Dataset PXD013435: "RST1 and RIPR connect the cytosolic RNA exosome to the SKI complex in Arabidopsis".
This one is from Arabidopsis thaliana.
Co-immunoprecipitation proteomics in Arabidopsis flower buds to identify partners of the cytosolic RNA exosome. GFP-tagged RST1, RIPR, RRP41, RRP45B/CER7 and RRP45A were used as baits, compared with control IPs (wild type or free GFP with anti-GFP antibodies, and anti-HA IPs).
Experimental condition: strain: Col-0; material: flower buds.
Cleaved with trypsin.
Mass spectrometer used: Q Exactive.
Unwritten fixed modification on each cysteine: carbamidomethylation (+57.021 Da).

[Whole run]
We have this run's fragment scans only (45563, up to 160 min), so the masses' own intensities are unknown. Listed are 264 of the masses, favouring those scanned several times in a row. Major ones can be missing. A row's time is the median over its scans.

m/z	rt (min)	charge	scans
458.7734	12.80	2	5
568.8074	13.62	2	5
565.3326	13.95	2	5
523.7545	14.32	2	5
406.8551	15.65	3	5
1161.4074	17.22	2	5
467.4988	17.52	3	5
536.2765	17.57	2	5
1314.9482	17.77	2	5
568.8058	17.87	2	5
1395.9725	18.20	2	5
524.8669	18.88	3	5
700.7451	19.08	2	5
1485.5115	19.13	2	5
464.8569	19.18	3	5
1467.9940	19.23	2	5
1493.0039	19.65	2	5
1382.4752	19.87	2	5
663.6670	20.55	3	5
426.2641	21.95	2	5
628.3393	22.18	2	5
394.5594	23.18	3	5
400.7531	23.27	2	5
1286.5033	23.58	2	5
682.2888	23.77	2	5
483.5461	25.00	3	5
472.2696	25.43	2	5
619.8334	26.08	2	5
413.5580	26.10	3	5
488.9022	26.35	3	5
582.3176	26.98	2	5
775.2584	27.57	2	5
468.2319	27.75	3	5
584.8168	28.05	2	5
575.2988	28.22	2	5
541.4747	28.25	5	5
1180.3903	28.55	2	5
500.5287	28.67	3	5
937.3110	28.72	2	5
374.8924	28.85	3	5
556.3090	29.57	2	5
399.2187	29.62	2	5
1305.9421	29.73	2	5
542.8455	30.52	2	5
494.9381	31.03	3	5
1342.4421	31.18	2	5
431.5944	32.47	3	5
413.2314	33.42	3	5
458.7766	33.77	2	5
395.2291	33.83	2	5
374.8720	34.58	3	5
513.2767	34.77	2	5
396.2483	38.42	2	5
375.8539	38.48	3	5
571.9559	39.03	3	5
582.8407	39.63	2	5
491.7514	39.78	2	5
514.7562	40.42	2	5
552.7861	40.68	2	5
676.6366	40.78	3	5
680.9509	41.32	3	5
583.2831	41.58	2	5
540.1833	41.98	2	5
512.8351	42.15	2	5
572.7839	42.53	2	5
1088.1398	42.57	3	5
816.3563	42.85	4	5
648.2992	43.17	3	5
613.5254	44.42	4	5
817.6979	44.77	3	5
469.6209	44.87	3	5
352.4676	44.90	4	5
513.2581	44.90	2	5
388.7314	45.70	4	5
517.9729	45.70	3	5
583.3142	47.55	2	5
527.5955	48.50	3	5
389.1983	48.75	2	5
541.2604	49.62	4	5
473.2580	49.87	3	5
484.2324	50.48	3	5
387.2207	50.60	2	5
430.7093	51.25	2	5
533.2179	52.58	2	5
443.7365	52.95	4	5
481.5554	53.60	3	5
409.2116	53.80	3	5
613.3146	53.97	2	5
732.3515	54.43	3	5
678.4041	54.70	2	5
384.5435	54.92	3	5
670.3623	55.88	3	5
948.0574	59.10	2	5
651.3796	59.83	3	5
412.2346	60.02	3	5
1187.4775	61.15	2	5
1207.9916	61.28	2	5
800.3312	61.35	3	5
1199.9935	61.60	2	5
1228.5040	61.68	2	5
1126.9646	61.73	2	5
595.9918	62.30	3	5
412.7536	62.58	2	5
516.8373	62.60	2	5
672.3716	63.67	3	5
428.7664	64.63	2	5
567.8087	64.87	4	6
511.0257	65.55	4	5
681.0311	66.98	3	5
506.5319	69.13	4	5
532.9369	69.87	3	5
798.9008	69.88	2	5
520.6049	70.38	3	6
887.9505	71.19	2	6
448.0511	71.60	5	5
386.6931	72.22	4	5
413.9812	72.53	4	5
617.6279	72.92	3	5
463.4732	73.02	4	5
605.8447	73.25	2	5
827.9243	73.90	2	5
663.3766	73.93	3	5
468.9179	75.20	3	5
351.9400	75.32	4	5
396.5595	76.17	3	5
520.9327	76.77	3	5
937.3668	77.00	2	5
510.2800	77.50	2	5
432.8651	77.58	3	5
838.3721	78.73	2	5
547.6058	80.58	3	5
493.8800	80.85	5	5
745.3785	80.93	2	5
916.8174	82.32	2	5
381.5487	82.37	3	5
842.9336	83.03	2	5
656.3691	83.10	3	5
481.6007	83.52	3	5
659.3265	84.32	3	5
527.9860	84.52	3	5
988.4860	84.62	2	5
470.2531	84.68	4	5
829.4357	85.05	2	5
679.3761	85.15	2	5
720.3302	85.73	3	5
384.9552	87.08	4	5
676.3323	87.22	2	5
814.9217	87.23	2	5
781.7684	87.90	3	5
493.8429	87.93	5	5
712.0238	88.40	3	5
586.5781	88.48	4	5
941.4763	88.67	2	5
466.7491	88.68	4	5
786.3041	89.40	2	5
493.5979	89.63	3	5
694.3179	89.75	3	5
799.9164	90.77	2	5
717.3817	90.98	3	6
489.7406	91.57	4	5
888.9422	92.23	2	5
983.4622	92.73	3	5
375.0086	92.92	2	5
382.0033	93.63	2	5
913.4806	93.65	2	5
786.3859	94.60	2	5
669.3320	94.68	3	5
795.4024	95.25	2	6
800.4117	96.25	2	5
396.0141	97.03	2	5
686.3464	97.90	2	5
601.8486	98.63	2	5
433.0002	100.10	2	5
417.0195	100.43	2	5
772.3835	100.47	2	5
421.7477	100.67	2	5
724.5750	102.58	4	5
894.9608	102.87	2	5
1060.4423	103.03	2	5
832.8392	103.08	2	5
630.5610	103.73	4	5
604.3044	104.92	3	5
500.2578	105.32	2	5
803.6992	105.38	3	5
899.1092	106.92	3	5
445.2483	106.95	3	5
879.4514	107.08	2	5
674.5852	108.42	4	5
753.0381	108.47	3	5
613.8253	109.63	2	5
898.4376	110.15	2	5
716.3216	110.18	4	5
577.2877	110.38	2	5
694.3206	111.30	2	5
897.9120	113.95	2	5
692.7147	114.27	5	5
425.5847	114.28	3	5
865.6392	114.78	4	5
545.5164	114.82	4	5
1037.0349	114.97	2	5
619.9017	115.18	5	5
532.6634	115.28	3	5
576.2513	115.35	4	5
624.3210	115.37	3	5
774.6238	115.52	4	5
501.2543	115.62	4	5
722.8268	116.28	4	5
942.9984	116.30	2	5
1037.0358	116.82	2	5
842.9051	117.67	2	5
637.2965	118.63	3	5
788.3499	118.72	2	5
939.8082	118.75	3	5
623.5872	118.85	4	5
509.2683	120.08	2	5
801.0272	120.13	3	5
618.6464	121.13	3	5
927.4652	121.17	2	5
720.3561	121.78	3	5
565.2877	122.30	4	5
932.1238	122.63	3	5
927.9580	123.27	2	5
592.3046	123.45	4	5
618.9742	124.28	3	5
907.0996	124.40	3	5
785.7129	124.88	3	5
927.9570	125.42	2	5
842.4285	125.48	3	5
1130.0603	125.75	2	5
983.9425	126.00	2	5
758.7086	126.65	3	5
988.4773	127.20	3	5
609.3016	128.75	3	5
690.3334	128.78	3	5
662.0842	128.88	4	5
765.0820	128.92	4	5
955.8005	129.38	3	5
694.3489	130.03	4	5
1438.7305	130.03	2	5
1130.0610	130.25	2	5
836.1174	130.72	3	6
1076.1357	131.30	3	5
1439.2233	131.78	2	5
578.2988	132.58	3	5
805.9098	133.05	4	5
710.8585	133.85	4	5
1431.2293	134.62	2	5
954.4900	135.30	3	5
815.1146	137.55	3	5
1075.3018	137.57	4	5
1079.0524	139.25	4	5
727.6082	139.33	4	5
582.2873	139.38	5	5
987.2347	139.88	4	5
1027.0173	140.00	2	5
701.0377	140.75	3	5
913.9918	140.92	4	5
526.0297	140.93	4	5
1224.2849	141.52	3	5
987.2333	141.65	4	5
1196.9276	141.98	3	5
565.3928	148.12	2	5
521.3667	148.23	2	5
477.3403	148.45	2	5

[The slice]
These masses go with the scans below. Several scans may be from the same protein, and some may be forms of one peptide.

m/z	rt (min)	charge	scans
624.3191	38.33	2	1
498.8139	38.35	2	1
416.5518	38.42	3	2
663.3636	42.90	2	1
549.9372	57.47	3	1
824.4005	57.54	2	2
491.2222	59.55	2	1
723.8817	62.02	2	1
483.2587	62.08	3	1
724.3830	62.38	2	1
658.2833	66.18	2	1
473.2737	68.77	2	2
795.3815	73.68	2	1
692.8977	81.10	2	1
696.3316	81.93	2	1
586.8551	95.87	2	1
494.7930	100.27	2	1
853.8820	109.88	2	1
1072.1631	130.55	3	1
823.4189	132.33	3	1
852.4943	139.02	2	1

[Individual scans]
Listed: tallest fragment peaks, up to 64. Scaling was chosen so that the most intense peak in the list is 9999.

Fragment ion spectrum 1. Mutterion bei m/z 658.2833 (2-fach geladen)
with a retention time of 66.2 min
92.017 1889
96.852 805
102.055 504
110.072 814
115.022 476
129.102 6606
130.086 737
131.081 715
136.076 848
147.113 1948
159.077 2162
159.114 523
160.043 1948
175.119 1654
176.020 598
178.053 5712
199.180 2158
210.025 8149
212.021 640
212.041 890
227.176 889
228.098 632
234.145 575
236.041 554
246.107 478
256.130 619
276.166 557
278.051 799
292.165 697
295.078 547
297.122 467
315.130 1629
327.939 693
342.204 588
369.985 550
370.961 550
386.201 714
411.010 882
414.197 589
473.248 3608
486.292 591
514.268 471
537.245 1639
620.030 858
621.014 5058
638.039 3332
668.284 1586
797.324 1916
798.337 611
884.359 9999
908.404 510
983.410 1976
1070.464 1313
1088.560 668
Best candidate: TGSSVSEMMSGSR
Conf.: 99%
From: Potassium transporter (AT9943_LOCUS19162, A0A7G2F9S8)
Interpreted peaks: 102.055 is imm. E | 131.081 is a2 | 159.077 is b2 | 175.119 is y1 | 228.098 is b3-H2O | 246.107 is b3 | 315.130 is b4-H2O | 414.197 is b5-H2O | 537.245 is y5 | 668.284 is y6 | 797.324 is y7 | 884.359 is y8 | 983.410 is y9 | 1070.464 is y10

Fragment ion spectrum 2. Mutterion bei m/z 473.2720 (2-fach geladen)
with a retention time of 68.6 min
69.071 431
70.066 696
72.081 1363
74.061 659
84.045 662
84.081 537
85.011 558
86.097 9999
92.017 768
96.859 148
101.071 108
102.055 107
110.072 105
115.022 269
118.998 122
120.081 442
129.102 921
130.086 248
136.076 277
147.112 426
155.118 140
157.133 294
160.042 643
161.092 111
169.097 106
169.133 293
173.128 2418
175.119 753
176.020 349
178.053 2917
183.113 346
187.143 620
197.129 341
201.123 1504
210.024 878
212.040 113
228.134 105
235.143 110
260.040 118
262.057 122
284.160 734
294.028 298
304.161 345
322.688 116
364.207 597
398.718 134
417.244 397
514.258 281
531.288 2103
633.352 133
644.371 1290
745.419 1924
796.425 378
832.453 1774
Best candidate: ISTLNLER
Conf.: 99%
From: Magnesium transporter MRS2-1 (MRS2-1, Q9S9N4) (or a close relative)
Interpreted peaks: 74.061 is imm. T | 84.045 is imm. E-H2O | 86.097 is imm. L/I | 102.055 is imm. E | 173.128 is a2 | 175.119 is y1 | 183.113 is b2-H2O | 201.123 is b2 | 228.134 is int LN | 284.160 is b3-H2O | 304.161 is y2 | 322.688 is y5++ | 364.207 is y6-H2O++ | 417.244 is y3 | 514.258 is y4-NH3 | 531.288 is y4 | 644.371 is y5 | 745.419 is y6 | 832.453 is y7

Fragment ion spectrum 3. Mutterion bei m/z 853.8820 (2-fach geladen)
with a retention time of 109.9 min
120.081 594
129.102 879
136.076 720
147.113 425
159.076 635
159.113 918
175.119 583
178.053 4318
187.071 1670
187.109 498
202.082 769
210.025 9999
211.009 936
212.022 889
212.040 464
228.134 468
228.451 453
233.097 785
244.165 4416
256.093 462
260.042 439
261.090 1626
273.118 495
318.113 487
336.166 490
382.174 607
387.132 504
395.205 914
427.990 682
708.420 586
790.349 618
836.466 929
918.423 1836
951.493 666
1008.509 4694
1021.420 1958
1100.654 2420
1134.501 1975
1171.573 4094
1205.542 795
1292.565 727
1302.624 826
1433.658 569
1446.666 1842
Best candidate: MEGSMYGDQSLLGYR
Conf.: 99%
From: Magnesium transporter MRS2-1 (MRS2-1, Q9S9N4)
Interpreted peaks: 136.076 is imm. Y | 175.119 is y1 | 233.097 is a2 | 261.090 is b2 | 318.113 is b3 | 387.132 is b4-H2O | 395.205 is y3 | 836.466 is y7 | 951.493 is y8 | 1008.509 is y9 | 1171.573 is y10 | 1302.624 is y11 | 1446.666 is y13
Looks chimeric with: DALNSAIDEEMSADPK (2+, m/z 853.38): 147.113 is y1 | 187.071 is b2 | 244.165 is y2 | 1021.420 is y9 | 1134.501 is y10 | 1205.542 is y11 | 1292.565 is y12

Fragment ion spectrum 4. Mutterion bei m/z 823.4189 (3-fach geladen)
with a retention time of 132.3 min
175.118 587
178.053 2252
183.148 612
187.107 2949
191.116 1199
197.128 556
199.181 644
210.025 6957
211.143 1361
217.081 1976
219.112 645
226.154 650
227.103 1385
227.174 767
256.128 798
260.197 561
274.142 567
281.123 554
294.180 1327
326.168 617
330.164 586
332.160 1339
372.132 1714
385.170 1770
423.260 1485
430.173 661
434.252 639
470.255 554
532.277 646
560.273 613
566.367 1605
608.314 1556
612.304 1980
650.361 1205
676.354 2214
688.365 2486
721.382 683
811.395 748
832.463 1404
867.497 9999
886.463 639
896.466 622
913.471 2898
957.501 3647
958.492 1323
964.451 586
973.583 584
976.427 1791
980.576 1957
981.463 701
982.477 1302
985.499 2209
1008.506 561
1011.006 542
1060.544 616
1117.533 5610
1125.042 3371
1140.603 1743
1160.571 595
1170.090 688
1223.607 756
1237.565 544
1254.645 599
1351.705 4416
Best candidate: KPSFDLPTACPNCLPAYIYLK
Conf.: 99%
From: Mitochondrial outer membrane import complex protein METAXIN (MTX1, O64471)
Interpreted peaks: 226.154 is b2 | 260.197 is y2 | 326.168 is int DLP | 332.160 is int PSF | 372.132 is int CPN | 423.260 is y3 | 430.173 is int PTAC | 434.252 is y7++ | 470.255 is b9-H2O++ | 560.273 is int PSFDL | 676.354 is y11++ | 688.365 is b6 | 867.497 is y7 | 886.463 is b8 | 957.501 is b9 | 980.576 is y8 | 1117.533 is b10 | 1140.603 is y9 | 1254.645 is y10 | 1351.705 is y11

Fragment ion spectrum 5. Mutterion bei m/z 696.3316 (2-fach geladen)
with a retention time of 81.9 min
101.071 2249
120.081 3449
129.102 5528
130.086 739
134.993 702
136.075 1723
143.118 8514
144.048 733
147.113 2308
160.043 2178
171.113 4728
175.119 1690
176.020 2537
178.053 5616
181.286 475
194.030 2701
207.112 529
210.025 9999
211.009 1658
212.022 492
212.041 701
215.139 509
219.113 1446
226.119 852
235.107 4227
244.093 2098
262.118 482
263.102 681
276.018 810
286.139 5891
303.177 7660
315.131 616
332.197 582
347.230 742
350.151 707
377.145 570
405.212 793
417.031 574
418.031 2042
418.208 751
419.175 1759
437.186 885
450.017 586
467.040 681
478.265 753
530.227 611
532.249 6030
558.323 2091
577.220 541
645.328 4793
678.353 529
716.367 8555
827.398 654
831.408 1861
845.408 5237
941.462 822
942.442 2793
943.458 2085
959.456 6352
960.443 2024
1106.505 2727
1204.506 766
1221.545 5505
Best candidate: AVDFNEAINDQR
Conf.: 99%
From: Potassium transporter (AT9943_LOCUS19162, A0A7G2F9S8)
Interpreted peaks: 101.071 is imm. Q | 120.081 is imm. F | 143.118 is a2 | 171.113 is b2 | 175.119 is y1 | 235.107 is int DF-CO | 244.093 is int NE | 262.118 is int FN | 263.102 is int DF | 286.139 is b3 | 303.177 is y2 | 315.131 is int NEA | 377.145 is int DFN | 418.208 is y3 | 530.227 is b5-NH3 | 532.249 is y4 | 645.328 is y5 | 716.367 is y6 | 827.398 is y7-H2O | 845.408 is y7 | 942.442 is y8-NH3 | 959.456 is y8 | 1106.505 is y9 | 1204.506 is y10-NH3 | 1221.545 is y10

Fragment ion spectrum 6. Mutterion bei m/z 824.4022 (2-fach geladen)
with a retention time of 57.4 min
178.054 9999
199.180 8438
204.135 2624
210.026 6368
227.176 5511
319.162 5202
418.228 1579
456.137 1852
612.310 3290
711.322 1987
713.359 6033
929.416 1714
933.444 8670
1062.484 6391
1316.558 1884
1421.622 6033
Best candidate: LLSGSQEGYTGHVDGK
Conf.: 99%
From: Potassium transporter (AT9943_LOCUS19162, A0A7G2F9S8)
Interpreted peaks: 199.180 is a2 | 204.135 is y2 | 227.176 is b2 | 319.162 is y3 | 418.228 is y4 | 612.310 is y6 | 711.322 is y14++ | 713.359 is y7 | 933.444 is y9 | 1062.484 is y10 | 1421.622 is y14

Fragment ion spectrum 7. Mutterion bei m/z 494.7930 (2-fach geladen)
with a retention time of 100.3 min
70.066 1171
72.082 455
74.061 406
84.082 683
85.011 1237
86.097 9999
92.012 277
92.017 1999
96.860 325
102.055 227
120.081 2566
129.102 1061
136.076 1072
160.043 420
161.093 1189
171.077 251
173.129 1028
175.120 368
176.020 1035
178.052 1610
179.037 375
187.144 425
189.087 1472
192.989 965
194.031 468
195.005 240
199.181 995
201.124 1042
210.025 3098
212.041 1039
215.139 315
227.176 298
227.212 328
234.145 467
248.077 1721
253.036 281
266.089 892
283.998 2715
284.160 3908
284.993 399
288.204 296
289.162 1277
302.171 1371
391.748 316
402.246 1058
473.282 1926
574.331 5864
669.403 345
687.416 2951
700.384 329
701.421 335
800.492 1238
Best candidate: TSLLTALGGR
Conf.: 99%
From: ABC transporter G family member 9 (ABCG9, Q9SZR9)
Interpreted peaks: 74.061 is a1 | 86.097 is imm. L/I | 161.093 is a2 | 171.077 is b2-H2O | 173.129 is int SL-CO | 175.120 is y1 | 187.144 is int LT-CO | 189.087 is b2 | 199.181 is int LL-CO | 201.124 is int SL | 215.139 is int LT | 227.176 is int LL | 284.160 is b3-H2O | 289.162 is y3 | 302.171 is b3 | 391.748 is y8-H2O++ | 402.246 is y4 | 473.282 is y5 | 574.331 is y6 | 669.403 is y7-H2O | 687.416 is y7 | 800.492 is y8

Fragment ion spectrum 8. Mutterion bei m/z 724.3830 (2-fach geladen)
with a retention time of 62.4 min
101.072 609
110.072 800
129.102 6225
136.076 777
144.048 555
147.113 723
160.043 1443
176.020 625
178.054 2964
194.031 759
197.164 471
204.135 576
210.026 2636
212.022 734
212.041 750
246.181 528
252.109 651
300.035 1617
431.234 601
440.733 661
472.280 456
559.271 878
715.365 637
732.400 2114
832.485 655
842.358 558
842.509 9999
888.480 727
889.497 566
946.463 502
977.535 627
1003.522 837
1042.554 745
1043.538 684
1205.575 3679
Best candidate: KISDDGVSTIAAGGR picked at isotope +1
Conf.: 90%
From: Potassium transporter (AT9943_LOCUS19162, A0A7G2F9S8)
Interpreted peaks: 431.234 is y5 | 559.271 is b5 | 715.365 is b7 | 732.400 is y8 | 888.480 is y10 | 1003.522 is y11 | 1205.575 is y13

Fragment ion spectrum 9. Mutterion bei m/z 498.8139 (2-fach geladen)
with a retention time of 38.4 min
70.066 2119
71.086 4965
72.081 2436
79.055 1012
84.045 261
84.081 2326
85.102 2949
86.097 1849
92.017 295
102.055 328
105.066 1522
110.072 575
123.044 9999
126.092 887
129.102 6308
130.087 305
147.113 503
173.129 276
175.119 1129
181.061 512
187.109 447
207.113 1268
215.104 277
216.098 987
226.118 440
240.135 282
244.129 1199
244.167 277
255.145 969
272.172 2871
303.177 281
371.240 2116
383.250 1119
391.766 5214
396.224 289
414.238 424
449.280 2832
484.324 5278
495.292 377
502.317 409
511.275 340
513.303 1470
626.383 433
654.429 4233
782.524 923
Best candidate: no peptide assigned

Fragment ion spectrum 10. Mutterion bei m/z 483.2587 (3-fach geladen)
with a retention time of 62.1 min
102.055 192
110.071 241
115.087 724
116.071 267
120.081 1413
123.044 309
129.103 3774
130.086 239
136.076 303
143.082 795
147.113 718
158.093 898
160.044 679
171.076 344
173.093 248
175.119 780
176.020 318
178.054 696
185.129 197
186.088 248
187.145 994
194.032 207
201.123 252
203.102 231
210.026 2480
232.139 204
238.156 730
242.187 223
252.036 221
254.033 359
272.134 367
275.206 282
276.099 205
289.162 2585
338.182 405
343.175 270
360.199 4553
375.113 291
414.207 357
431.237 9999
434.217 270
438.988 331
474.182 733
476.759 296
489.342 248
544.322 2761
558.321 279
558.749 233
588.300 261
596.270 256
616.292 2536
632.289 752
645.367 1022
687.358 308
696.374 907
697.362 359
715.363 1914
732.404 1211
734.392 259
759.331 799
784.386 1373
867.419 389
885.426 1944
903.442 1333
Best candidate: KISDDGVSTIAAGGR picked at isotope +1
Conf.: 99%
From: Potassium transporter (AT9943_LOCUS19162, A0A7G2F9S8)
Interpreted peaks: 115.087 is int AA-CO | 143.082 is int AA | 158.093 is y1-NH3 | 175.119 is y1 | 185.129 is int IA | 186.088 is int AGG | 201.123 is int IS | 232.139 is y2 | 242.187 is b2 | 272.134 is y3-NH3 | 289.162 is y3 | 343.175 is y4-NH3 | 360.199 is y4 | 375.113 is int SDDG | 414.207 is y5-NH3 | 431.237 is y5 | 544.322 is y6 | 588.300 is a6 | 616.292 is b6 | 645.367 is y7 | 715.363 is b7 | 732.404 is y8 | 784.386 is b8-H2O | 885.426 is b9-H2O | 903.442 is b9

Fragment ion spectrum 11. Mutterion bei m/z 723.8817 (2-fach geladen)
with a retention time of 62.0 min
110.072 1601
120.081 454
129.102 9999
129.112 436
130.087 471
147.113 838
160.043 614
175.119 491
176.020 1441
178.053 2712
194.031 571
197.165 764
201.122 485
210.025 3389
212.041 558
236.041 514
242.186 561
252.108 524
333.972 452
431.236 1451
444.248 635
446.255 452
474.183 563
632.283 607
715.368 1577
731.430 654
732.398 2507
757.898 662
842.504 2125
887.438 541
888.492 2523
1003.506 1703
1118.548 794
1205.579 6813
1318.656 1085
Best candidate: KISDDGVSTIAAGGR
Conf.: 99%
From: Potassium transporter (AT9943_LOCUS19162, A0A7G2F9S8)
Interpreted peaks: 175.119 is y1 | 242.186 is b2 | 431.236 is y5 | 444.248 is b4 | 715.368 is b7 | 732.398 is y8 | 888.492 is y10 | 1003.506 is y11 | 1118.548 is y12 | 1205.579 is y13 | 1318.656 is y14

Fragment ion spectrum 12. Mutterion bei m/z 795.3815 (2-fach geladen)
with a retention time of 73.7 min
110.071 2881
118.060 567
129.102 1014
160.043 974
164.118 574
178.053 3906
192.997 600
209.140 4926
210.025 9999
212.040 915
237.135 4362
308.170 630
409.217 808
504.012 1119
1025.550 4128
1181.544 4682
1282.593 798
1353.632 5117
Best candidate: HVATPSMTMAPYQR
Conf.: 60%
Not ruled out: another sequence or form (confidence 40%)
From: Potassium transporter (AT9943_LOCUS19162, A0A7G2F9S8), if the peptide is right
Interpreted peaks: 110.071 is imm. H | 209.140 is a2 | 237.135 is b2 | 308.170 is b3 | 409.217 is b4 | 1181.544 is y10 | 1282.593 is y11 | 1353.632 is y12

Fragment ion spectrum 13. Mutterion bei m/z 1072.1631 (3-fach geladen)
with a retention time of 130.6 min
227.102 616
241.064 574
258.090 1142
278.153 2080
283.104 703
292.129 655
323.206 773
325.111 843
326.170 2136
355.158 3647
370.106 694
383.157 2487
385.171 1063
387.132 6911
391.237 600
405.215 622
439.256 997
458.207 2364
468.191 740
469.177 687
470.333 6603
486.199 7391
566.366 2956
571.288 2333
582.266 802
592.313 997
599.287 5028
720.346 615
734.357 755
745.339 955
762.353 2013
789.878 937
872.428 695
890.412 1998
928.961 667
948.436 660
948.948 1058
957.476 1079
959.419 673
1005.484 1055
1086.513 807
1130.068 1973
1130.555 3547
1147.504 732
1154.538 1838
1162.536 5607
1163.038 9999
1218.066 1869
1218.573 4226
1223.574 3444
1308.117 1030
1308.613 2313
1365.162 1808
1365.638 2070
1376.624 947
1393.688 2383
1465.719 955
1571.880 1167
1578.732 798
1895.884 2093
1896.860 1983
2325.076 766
Best candidate: CPEVLYQPSMIGMENAGIHETTYNSIMK picked at isotope +1
Conf.: 98%
From: Actin-1 (ACT1, P0CJ46)
Interpreted peaks: 227.102 is int PE | 258.090 is b2 | 278.153 is y2 | 292.129 is int YQ | 326.170 is int PEV | 387.132 is b3 | 391.237 is y3 | 405.215 is int LYQ | 439.256 is int PEVL | 458.207 is a4 | 468.191 is b4-H2O | 486.199 is b4 | 571.288 is a5 | 592.313 is y5 | 599.287 is b5 | 734.357 is a6 | 762.353 is b6 | 789.878 is y14++ | 890.412 is b7 | 948.436 is y17++ | 957.476 is y8 | 1086.513 is y9 | 1162.536 is y21++ | 1163.038 is y21++ M+1 | 1218.066 is y22-NH3++ | 1218.573 is y22-NH3++ M+1 | 1223.574 is y10 | 1308.117 is y23++ | 1308.613 is y23++ M+1 | 1393.688 is y12 | 1578.732 is y14 | 1895.884 is y17

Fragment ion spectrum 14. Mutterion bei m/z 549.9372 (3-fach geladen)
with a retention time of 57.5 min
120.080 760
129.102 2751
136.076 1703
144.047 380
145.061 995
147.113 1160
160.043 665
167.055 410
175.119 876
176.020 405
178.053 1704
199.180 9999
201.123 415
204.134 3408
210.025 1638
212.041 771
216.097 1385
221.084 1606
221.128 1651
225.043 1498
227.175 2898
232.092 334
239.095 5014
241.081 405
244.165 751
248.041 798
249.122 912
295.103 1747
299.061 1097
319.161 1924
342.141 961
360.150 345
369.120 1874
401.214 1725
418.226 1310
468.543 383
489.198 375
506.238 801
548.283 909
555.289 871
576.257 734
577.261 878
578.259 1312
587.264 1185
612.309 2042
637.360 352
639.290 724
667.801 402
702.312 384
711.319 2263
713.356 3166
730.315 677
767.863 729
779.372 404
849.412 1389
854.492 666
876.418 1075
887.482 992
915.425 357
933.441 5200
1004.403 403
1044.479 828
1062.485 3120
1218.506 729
Same neutral mass as scan 6, in a different charge state and at about the same time. Recurring here: that scan's y2, y3, y4, y6, y7, y9, y10 and y14++.
Best candidate: LLSGSQEGYTGHVDGK
Conf.: 99%
From: Potassium transporter (AT9943_LOCUS19162, A0A7G2F9S8)
Interpreted peaks: 129.102 is y1-H2O | 136.076 is imm. Y | 145.061 is int SG | 147.113 is y1 | 199.180 is a2 | 201.123 is int LS | 204.134 is y2 | 216.097 is int SQ | 227.175 is b2 | 232.092 is int SGS | 319.161 is y3 | 360.150 is int SGSQ | 418.226 is y4 | 555.289 is y5 | 587.264 is y11-NH3++ | 612.309 is y6 | 639.290 is y12++ | 667.801 is y13++ | 702.312 is y14-H2O++ | 711.319 is y14++ | 713.356 is y7 | 767.863 is y15++ | 876.418 is y8 | 915.425 is y9-H2O | 933.441 is y9 | 1044.479 is y10-H2O | 1062.485 is y10

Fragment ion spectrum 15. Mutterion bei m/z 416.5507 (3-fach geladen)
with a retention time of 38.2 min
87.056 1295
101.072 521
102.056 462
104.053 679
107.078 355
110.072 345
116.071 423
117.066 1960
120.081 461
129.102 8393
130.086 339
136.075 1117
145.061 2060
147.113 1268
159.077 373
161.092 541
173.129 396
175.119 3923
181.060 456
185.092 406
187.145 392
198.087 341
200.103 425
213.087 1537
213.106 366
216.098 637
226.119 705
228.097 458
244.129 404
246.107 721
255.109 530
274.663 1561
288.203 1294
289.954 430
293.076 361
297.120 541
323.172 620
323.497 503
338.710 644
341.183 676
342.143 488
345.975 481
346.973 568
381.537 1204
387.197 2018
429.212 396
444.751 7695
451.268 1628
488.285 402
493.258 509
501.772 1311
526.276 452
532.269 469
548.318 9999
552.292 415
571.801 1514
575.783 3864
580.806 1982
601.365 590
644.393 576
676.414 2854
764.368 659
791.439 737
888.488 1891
Best candidate: SGTNPDKPYLR
Conf.: 99%
From: Potassium transporter (AT9943_LOCUS19162, A0A7G2F9S8)
Interpreted peaks: 87.056 is imm. N | 117.066 is a2 | 136.075 is imm. Y | 145.061 is b2 | 159.077 is int GT | 175.119 is y1 | 185.092 is int PD-CO | 198.087 is int TN-H2O | 213.087 is int PD | 216.098 is int TN | 228.097 is b3-H2O | 244.129 is int DK | 246.107 is b3 | 274.663 is y4++ | 288.203 is y2 | 338.710 is y5++ | 341.183 is int PDK | 342.143 is b4-H2O | 444.751 is y7++ | 451.268 is y3 | 493.258 is y8-NH3++ | 501.772 is y8++ | 548.318 is y4 | 552.292 is y9++ | 571.801 is y10-H2O++ | 580.806 is y10++ | 676.414 is y5 | 791.439 is y6 | 888.488 is y7

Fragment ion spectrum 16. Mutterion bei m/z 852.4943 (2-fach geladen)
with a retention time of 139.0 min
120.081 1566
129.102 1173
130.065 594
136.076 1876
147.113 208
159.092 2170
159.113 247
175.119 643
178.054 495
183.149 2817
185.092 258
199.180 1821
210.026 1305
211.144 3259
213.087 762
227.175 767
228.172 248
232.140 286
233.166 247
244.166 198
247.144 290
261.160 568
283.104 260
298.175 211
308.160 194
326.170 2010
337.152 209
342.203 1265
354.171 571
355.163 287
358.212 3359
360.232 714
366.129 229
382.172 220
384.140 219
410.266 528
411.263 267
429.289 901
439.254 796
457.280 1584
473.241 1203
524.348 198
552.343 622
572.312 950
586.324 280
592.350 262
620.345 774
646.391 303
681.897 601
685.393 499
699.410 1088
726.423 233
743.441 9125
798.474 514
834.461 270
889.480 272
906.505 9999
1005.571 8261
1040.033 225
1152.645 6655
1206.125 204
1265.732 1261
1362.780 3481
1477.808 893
Best candidate: LLDPLFVYPSTILGR
Conf.: 99%
From: Magnesium transporter MRS2-1 (MRS2-1, Q9S9N4) (or a close relative)
Interpreted peaks: 120.081 is imm. F | 136.076 is imm. Y | 175.119 is y1 | 183.149 is int PL-CO | 185.092 is int PS | 199.180 is a2 | 211.144 is int PL | 213.087 is int DP | 227.175 is b2 | 232.140 is y2 | 233.166 is int LF-CO | 247.144 is int FV | 261.160 is int LF | 326.170 is int LDP | 342.203 is b3 | 358.212 is int PLF | 411.263 is a4 | 439.254 is b4 | 457.280 is int PLFV | 473.241 is int DPLF | 524.348 is a5 | 552.343 is b5 | 620.345 is int PLFVY | 646.391 is y6 | 681.897 is y12++ | 699.410 is b6 | 726.423 is y7-NH3 | 743.441 is y7 | 798.474 is b7 | 889.480 is y8-NH3 | 906.505 is y8 | 1005.571 is y9 | 1152.645 is y10 | 1265.732 is y11 | 1362.780 is y12 | 1477.808 is y13

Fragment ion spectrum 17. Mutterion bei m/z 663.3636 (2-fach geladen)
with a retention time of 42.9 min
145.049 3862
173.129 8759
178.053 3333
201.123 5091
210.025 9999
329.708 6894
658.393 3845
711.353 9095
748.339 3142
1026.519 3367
Best candidate: TVVTTIHQPSSR
Conf.: 90%
From: ABC transporter G family member 9 (ABCG9, Q9SZR9) (or a close relative)
Interpreted peaks: 173.129 is a2 | 201.123 is b2 | 711.353 is y6 | 1026.519 is y9

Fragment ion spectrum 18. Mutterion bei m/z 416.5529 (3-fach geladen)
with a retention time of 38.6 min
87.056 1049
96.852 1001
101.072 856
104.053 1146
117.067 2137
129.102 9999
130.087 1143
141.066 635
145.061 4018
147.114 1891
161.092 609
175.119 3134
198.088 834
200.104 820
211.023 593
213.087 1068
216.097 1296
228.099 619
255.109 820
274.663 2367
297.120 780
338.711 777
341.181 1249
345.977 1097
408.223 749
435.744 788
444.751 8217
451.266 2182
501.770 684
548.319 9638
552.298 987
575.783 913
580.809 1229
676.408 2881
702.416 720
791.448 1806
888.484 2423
The same precursor as scan 15 and at about the same time. Shared peaks include that scan's y5, y5++, y6, y7, y7++, y8++, y9++ and y10++.
Best candidate: SGTNPDKPYLR
Conf.: 99%
From: Potassium transporter (AT9943_LOCUS19162, A0A7G2F9S8)
Interpreted peaks: 87.056 is imm. N | 117.067 is a2 | 145.061 is b2 | 175.119 is y1 | 198.088 is int TN-H2O | 213.087 is int PD | 216.097 is int TN | 228.099 is b3-H2O | 274.663 is y4++ | 338.711 is y5++ | 341.181 is int PDK | 435.744 is y7-H2O++ | 444.751 is y7++ | 451.266 is y3 | 501.770 is y8++ | 548.319 is y4 | 552.298 is y9++ | 580.809 is y10++ | 676.408 is y5 | 791.448 is y6 | 888.484 is y7

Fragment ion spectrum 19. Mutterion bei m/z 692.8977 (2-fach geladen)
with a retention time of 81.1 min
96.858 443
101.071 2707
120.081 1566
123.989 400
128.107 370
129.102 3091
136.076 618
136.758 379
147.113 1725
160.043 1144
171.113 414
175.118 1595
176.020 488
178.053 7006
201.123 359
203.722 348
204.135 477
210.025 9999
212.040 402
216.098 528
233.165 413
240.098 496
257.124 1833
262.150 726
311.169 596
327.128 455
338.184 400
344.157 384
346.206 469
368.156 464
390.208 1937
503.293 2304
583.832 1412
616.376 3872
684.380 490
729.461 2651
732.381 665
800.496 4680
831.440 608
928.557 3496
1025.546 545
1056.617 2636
Best candidate: ISQQQALLLQSR
Conf.: 99%
From: Syntaxin-21 (SYP21, Q39233)
Interpreted peaks: 101.071 is imm. Q | 175.118 is y1 | 201.123 is b2 | 216.098 is int SQ | 257.124 is int QQ | 262.150 is y2 | 311.169 is b3-H2O | 344.157 is int SQQ | 390.208 is y3 | 503.293 is y4 | 583.832 is y10-H2O++ | 616.376 is y5 | 684.380 is parent-NH3++ | 729.461 is y6 | 800.496 is y7 | 928.557 is y8 | 1056.617 is y9

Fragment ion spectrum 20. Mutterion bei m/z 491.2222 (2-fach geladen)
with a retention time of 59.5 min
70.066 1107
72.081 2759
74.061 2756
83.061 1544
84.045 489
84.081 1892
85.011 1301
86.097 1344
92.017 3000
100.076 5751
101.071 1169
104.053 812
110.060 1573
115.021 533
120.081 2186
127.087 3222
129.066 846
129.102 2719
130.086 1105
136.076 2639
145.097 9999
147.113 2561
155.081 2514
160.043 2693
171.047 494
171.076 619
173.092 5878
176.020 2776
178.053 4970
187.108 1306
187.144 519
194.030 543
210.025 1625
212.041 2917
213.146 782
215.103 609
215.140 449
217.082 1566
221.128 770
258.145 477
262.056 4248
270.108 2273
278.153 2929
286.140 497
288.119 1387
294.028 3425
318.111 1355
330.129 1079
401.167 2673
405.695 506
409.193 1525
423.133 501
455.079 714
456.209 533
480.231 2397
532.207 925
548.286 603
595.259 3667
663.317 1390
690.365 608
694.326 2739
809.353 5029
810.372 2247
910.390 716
Best candidate: ATDVDAMMK
Conf.: 99%
From: 3-oxoacyl-[acyl-carrier-protein] reductase, chloroplastic (At1g24360, P33207)
Interpreted peaks: 72.081 is imm. V | 74.061 is imm. T | 84.081 is imm. K-NH3 | 104.053 is imm. M | 129.102 is y1-H2O | 130.086 is y1-NH3 | 145.097 is a2 | 147.113 is y1 | 155.081 is b2-H2O | 173.092 is b2 | 270.108 is b3-H2O | 278.153 is y2 | 286.140 is int VDA | 288.119 is b3 | 318.111 is int DAM | 330.129 is int DVD | 401.167 is int DVDA | 409.193 is y3 | 480.231 is y4 | 595.259 is y5 | 694.326 is y6 | 809.353 is y7

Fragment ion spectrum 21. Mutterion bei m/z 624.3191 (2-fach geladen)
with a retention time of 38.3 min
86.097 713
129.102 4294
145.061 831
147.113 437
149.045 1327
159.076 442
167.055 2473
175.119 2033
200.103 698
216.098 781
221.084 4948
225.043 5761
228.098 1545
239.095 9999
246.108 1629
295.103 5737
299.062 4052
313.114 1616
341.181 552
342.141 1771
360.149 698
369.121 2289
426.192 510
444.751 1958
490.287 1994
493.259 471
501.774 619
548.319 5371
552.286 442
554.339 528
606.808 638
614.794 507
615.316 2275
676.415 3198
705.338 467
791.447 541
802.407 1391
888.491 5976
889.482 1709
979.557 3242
Same neutral mass as scan 15, in a different charge state and at about the same time. Shared peaks include scan 15's b3, y1, y4, y5, y6, y7, y7++ and y8++.
Best candidate: SGTNPDKPYLR
Conf.: 90%
From: Potassium transporter (AT9943_LOCUS19162, A0A7G2F9S8)
Interpreted peaks: 86.097 is imm. L/I | 145.061 is b2 | 175.119 is y1 | 228.098 is b3-H2O | 246.108 is b3 | 341.181 is int PDK | 342.141 is b4-H2O | 360.149 is b4 | 444.751 is y7++ | 493.259 is y8-NH3++ | 501.774 is y8++ | 548.319 is y4 | 615.316 is parent-H2O++ | 676.415 is y5 | 791.447 is y6 | 888.491 is y7

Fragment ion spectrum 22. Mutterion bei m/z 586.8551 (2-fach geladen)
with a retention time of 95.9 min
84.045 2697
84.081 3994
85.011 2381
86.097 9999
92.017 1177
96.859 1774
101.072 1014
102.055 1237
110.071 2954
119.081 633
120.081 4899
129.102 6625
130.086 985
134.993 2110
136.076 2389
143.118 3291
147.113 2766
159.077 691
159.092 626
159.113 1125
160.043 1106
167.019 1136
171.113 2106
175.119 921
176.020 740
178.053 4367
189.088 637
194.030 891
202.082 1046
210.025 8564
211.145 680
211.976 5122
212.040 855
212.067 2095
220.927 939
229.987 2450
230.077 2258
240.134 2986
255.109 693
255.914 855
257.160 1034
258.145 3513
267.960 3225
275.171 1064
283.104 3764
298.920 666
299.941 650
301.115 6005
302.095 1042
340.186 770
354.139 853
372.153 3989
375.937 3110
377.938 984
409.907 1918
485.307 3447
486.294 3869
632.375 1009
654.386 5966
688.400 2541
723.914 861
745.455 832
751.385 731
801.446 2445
Best candidate: GIEKLFPIQK
Conf.: 99%
From: DEAD-box ATP-dependent RNA helicase 53, mitochondrial (RH53, Q9LUW5) (or a close relative)
Interpreted peaks: 84.045 is imm. E-H2O | 84.081 is imm. K-NH3 | 86.097 is imm. L/I | 101.072 is imm. Q | 102.055 is imm. E | 120.081 is imm. F | 129.102 is y1-H2O | 130.086 is y1-NH3 | 143.118 is a2 | 147.113 is y1 | 171.113 is b2 | 257.160 is y2-H2O | 258.145 is y2-NH3 | 275.171 is y2 | 485.307 is y4 | 632.375 is y5 | 688.400 is b6 | 745.455 is y6

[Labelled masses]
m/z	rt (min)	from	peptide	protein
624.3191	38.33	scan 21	SGTNPDKPYLR	Potassium transporter (A0A7G2F9S8)
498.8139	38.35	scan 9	unknown	-
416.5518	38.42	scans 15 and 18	SGTNPDKPYLR	Potassium transporter (A0A7G2F9S8)
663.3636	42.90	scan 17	TVVTTIHQPSSR	ABCG9 (or a close relative)
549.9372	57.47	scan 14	LLSGSQEGYTGHVDGK	Potassium transporter (A0A7G2F9S8)
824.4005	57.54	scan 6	LLSGSQEGYTGHVDGK	Potassium transporter (A0A7G2F9S8)
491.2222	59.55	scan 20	ATDVDAMMK	At1g24360
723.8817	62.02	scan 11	KISDDGVSTIAAGGR	Potassium transporter (A0A7G2F9S8)
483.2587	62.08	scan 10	KISDDGVSTIAAGGR picked at isotope +1	Potassium transporter (A0A7G2F9S8)
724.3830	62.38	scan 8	KISDDGVSTIAAGGR picked at isotope +1	Potassium transporter (A0A7G2F9S8)
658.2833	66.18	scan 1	TGSSVSEMMSGSR	Potassium transporter (A0A7G2F9S8)
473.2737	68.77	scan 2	ISTLNLER	MRS2-1 (or a close relative)
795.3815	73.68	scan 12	HVATPSMTMAPYQR (uncertain)	Potassium transporter (A0A7G2F9S8), if the peptide is right
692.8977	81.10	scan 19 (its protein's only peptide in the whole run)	ISQQQALLLQSR	SYP21 (rests on one peptide)
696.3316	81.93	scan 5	AVDFNEAINDQR	Potassium transporter (A0A7G2F9S8)
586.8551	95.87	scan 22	GIEKLFPIQK	RH53 (or a close relative)
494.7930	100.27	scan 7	TSLLTALGGR	ABCG9
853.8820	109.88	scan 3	MEGSMYGDQSLLGYR	MRS2-1
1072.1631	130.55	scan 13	CPEVLYQPSMIGMENAGIHETTYNSIMK picked at isotope +1	ACT1
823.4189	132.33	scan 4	KPSFDLPTACPNCLPAYIYLK	MTX1
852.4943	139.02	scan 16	LLDPLFVYPSTILGR	MRS2-1 (or a close relative)

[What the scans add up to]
- Scans 1, 5, 6, 8, 10, 11, 14, 15, 18 and 21: 5 peptides of Potassium transporter (AT9943_LOCUS19162, A0A7G2F9S8). These scans cover residues 852-867, 899-913, 1056-1068, 1108-1118 and 1177-1188 of its 1204 residues. Scan 12 may belong here too.
- Scans 2, 3 and 16: 3 peptides of Magnesium transporter MRS2-1 (MRS2-1, Q9S9N4). These scans cover residues 85-99, 216-223 and 267-281 of its 442 residues. 2 of the peptides could also come from a close relative.
- Scans 7 and 17: 2 peptides of ABC transporter G family member 9 (ABCG9, Q9SZR9). These scans cover residues 91-100 and 243-254 of its 638 residues. 1 of the peptides could also come from a close relative.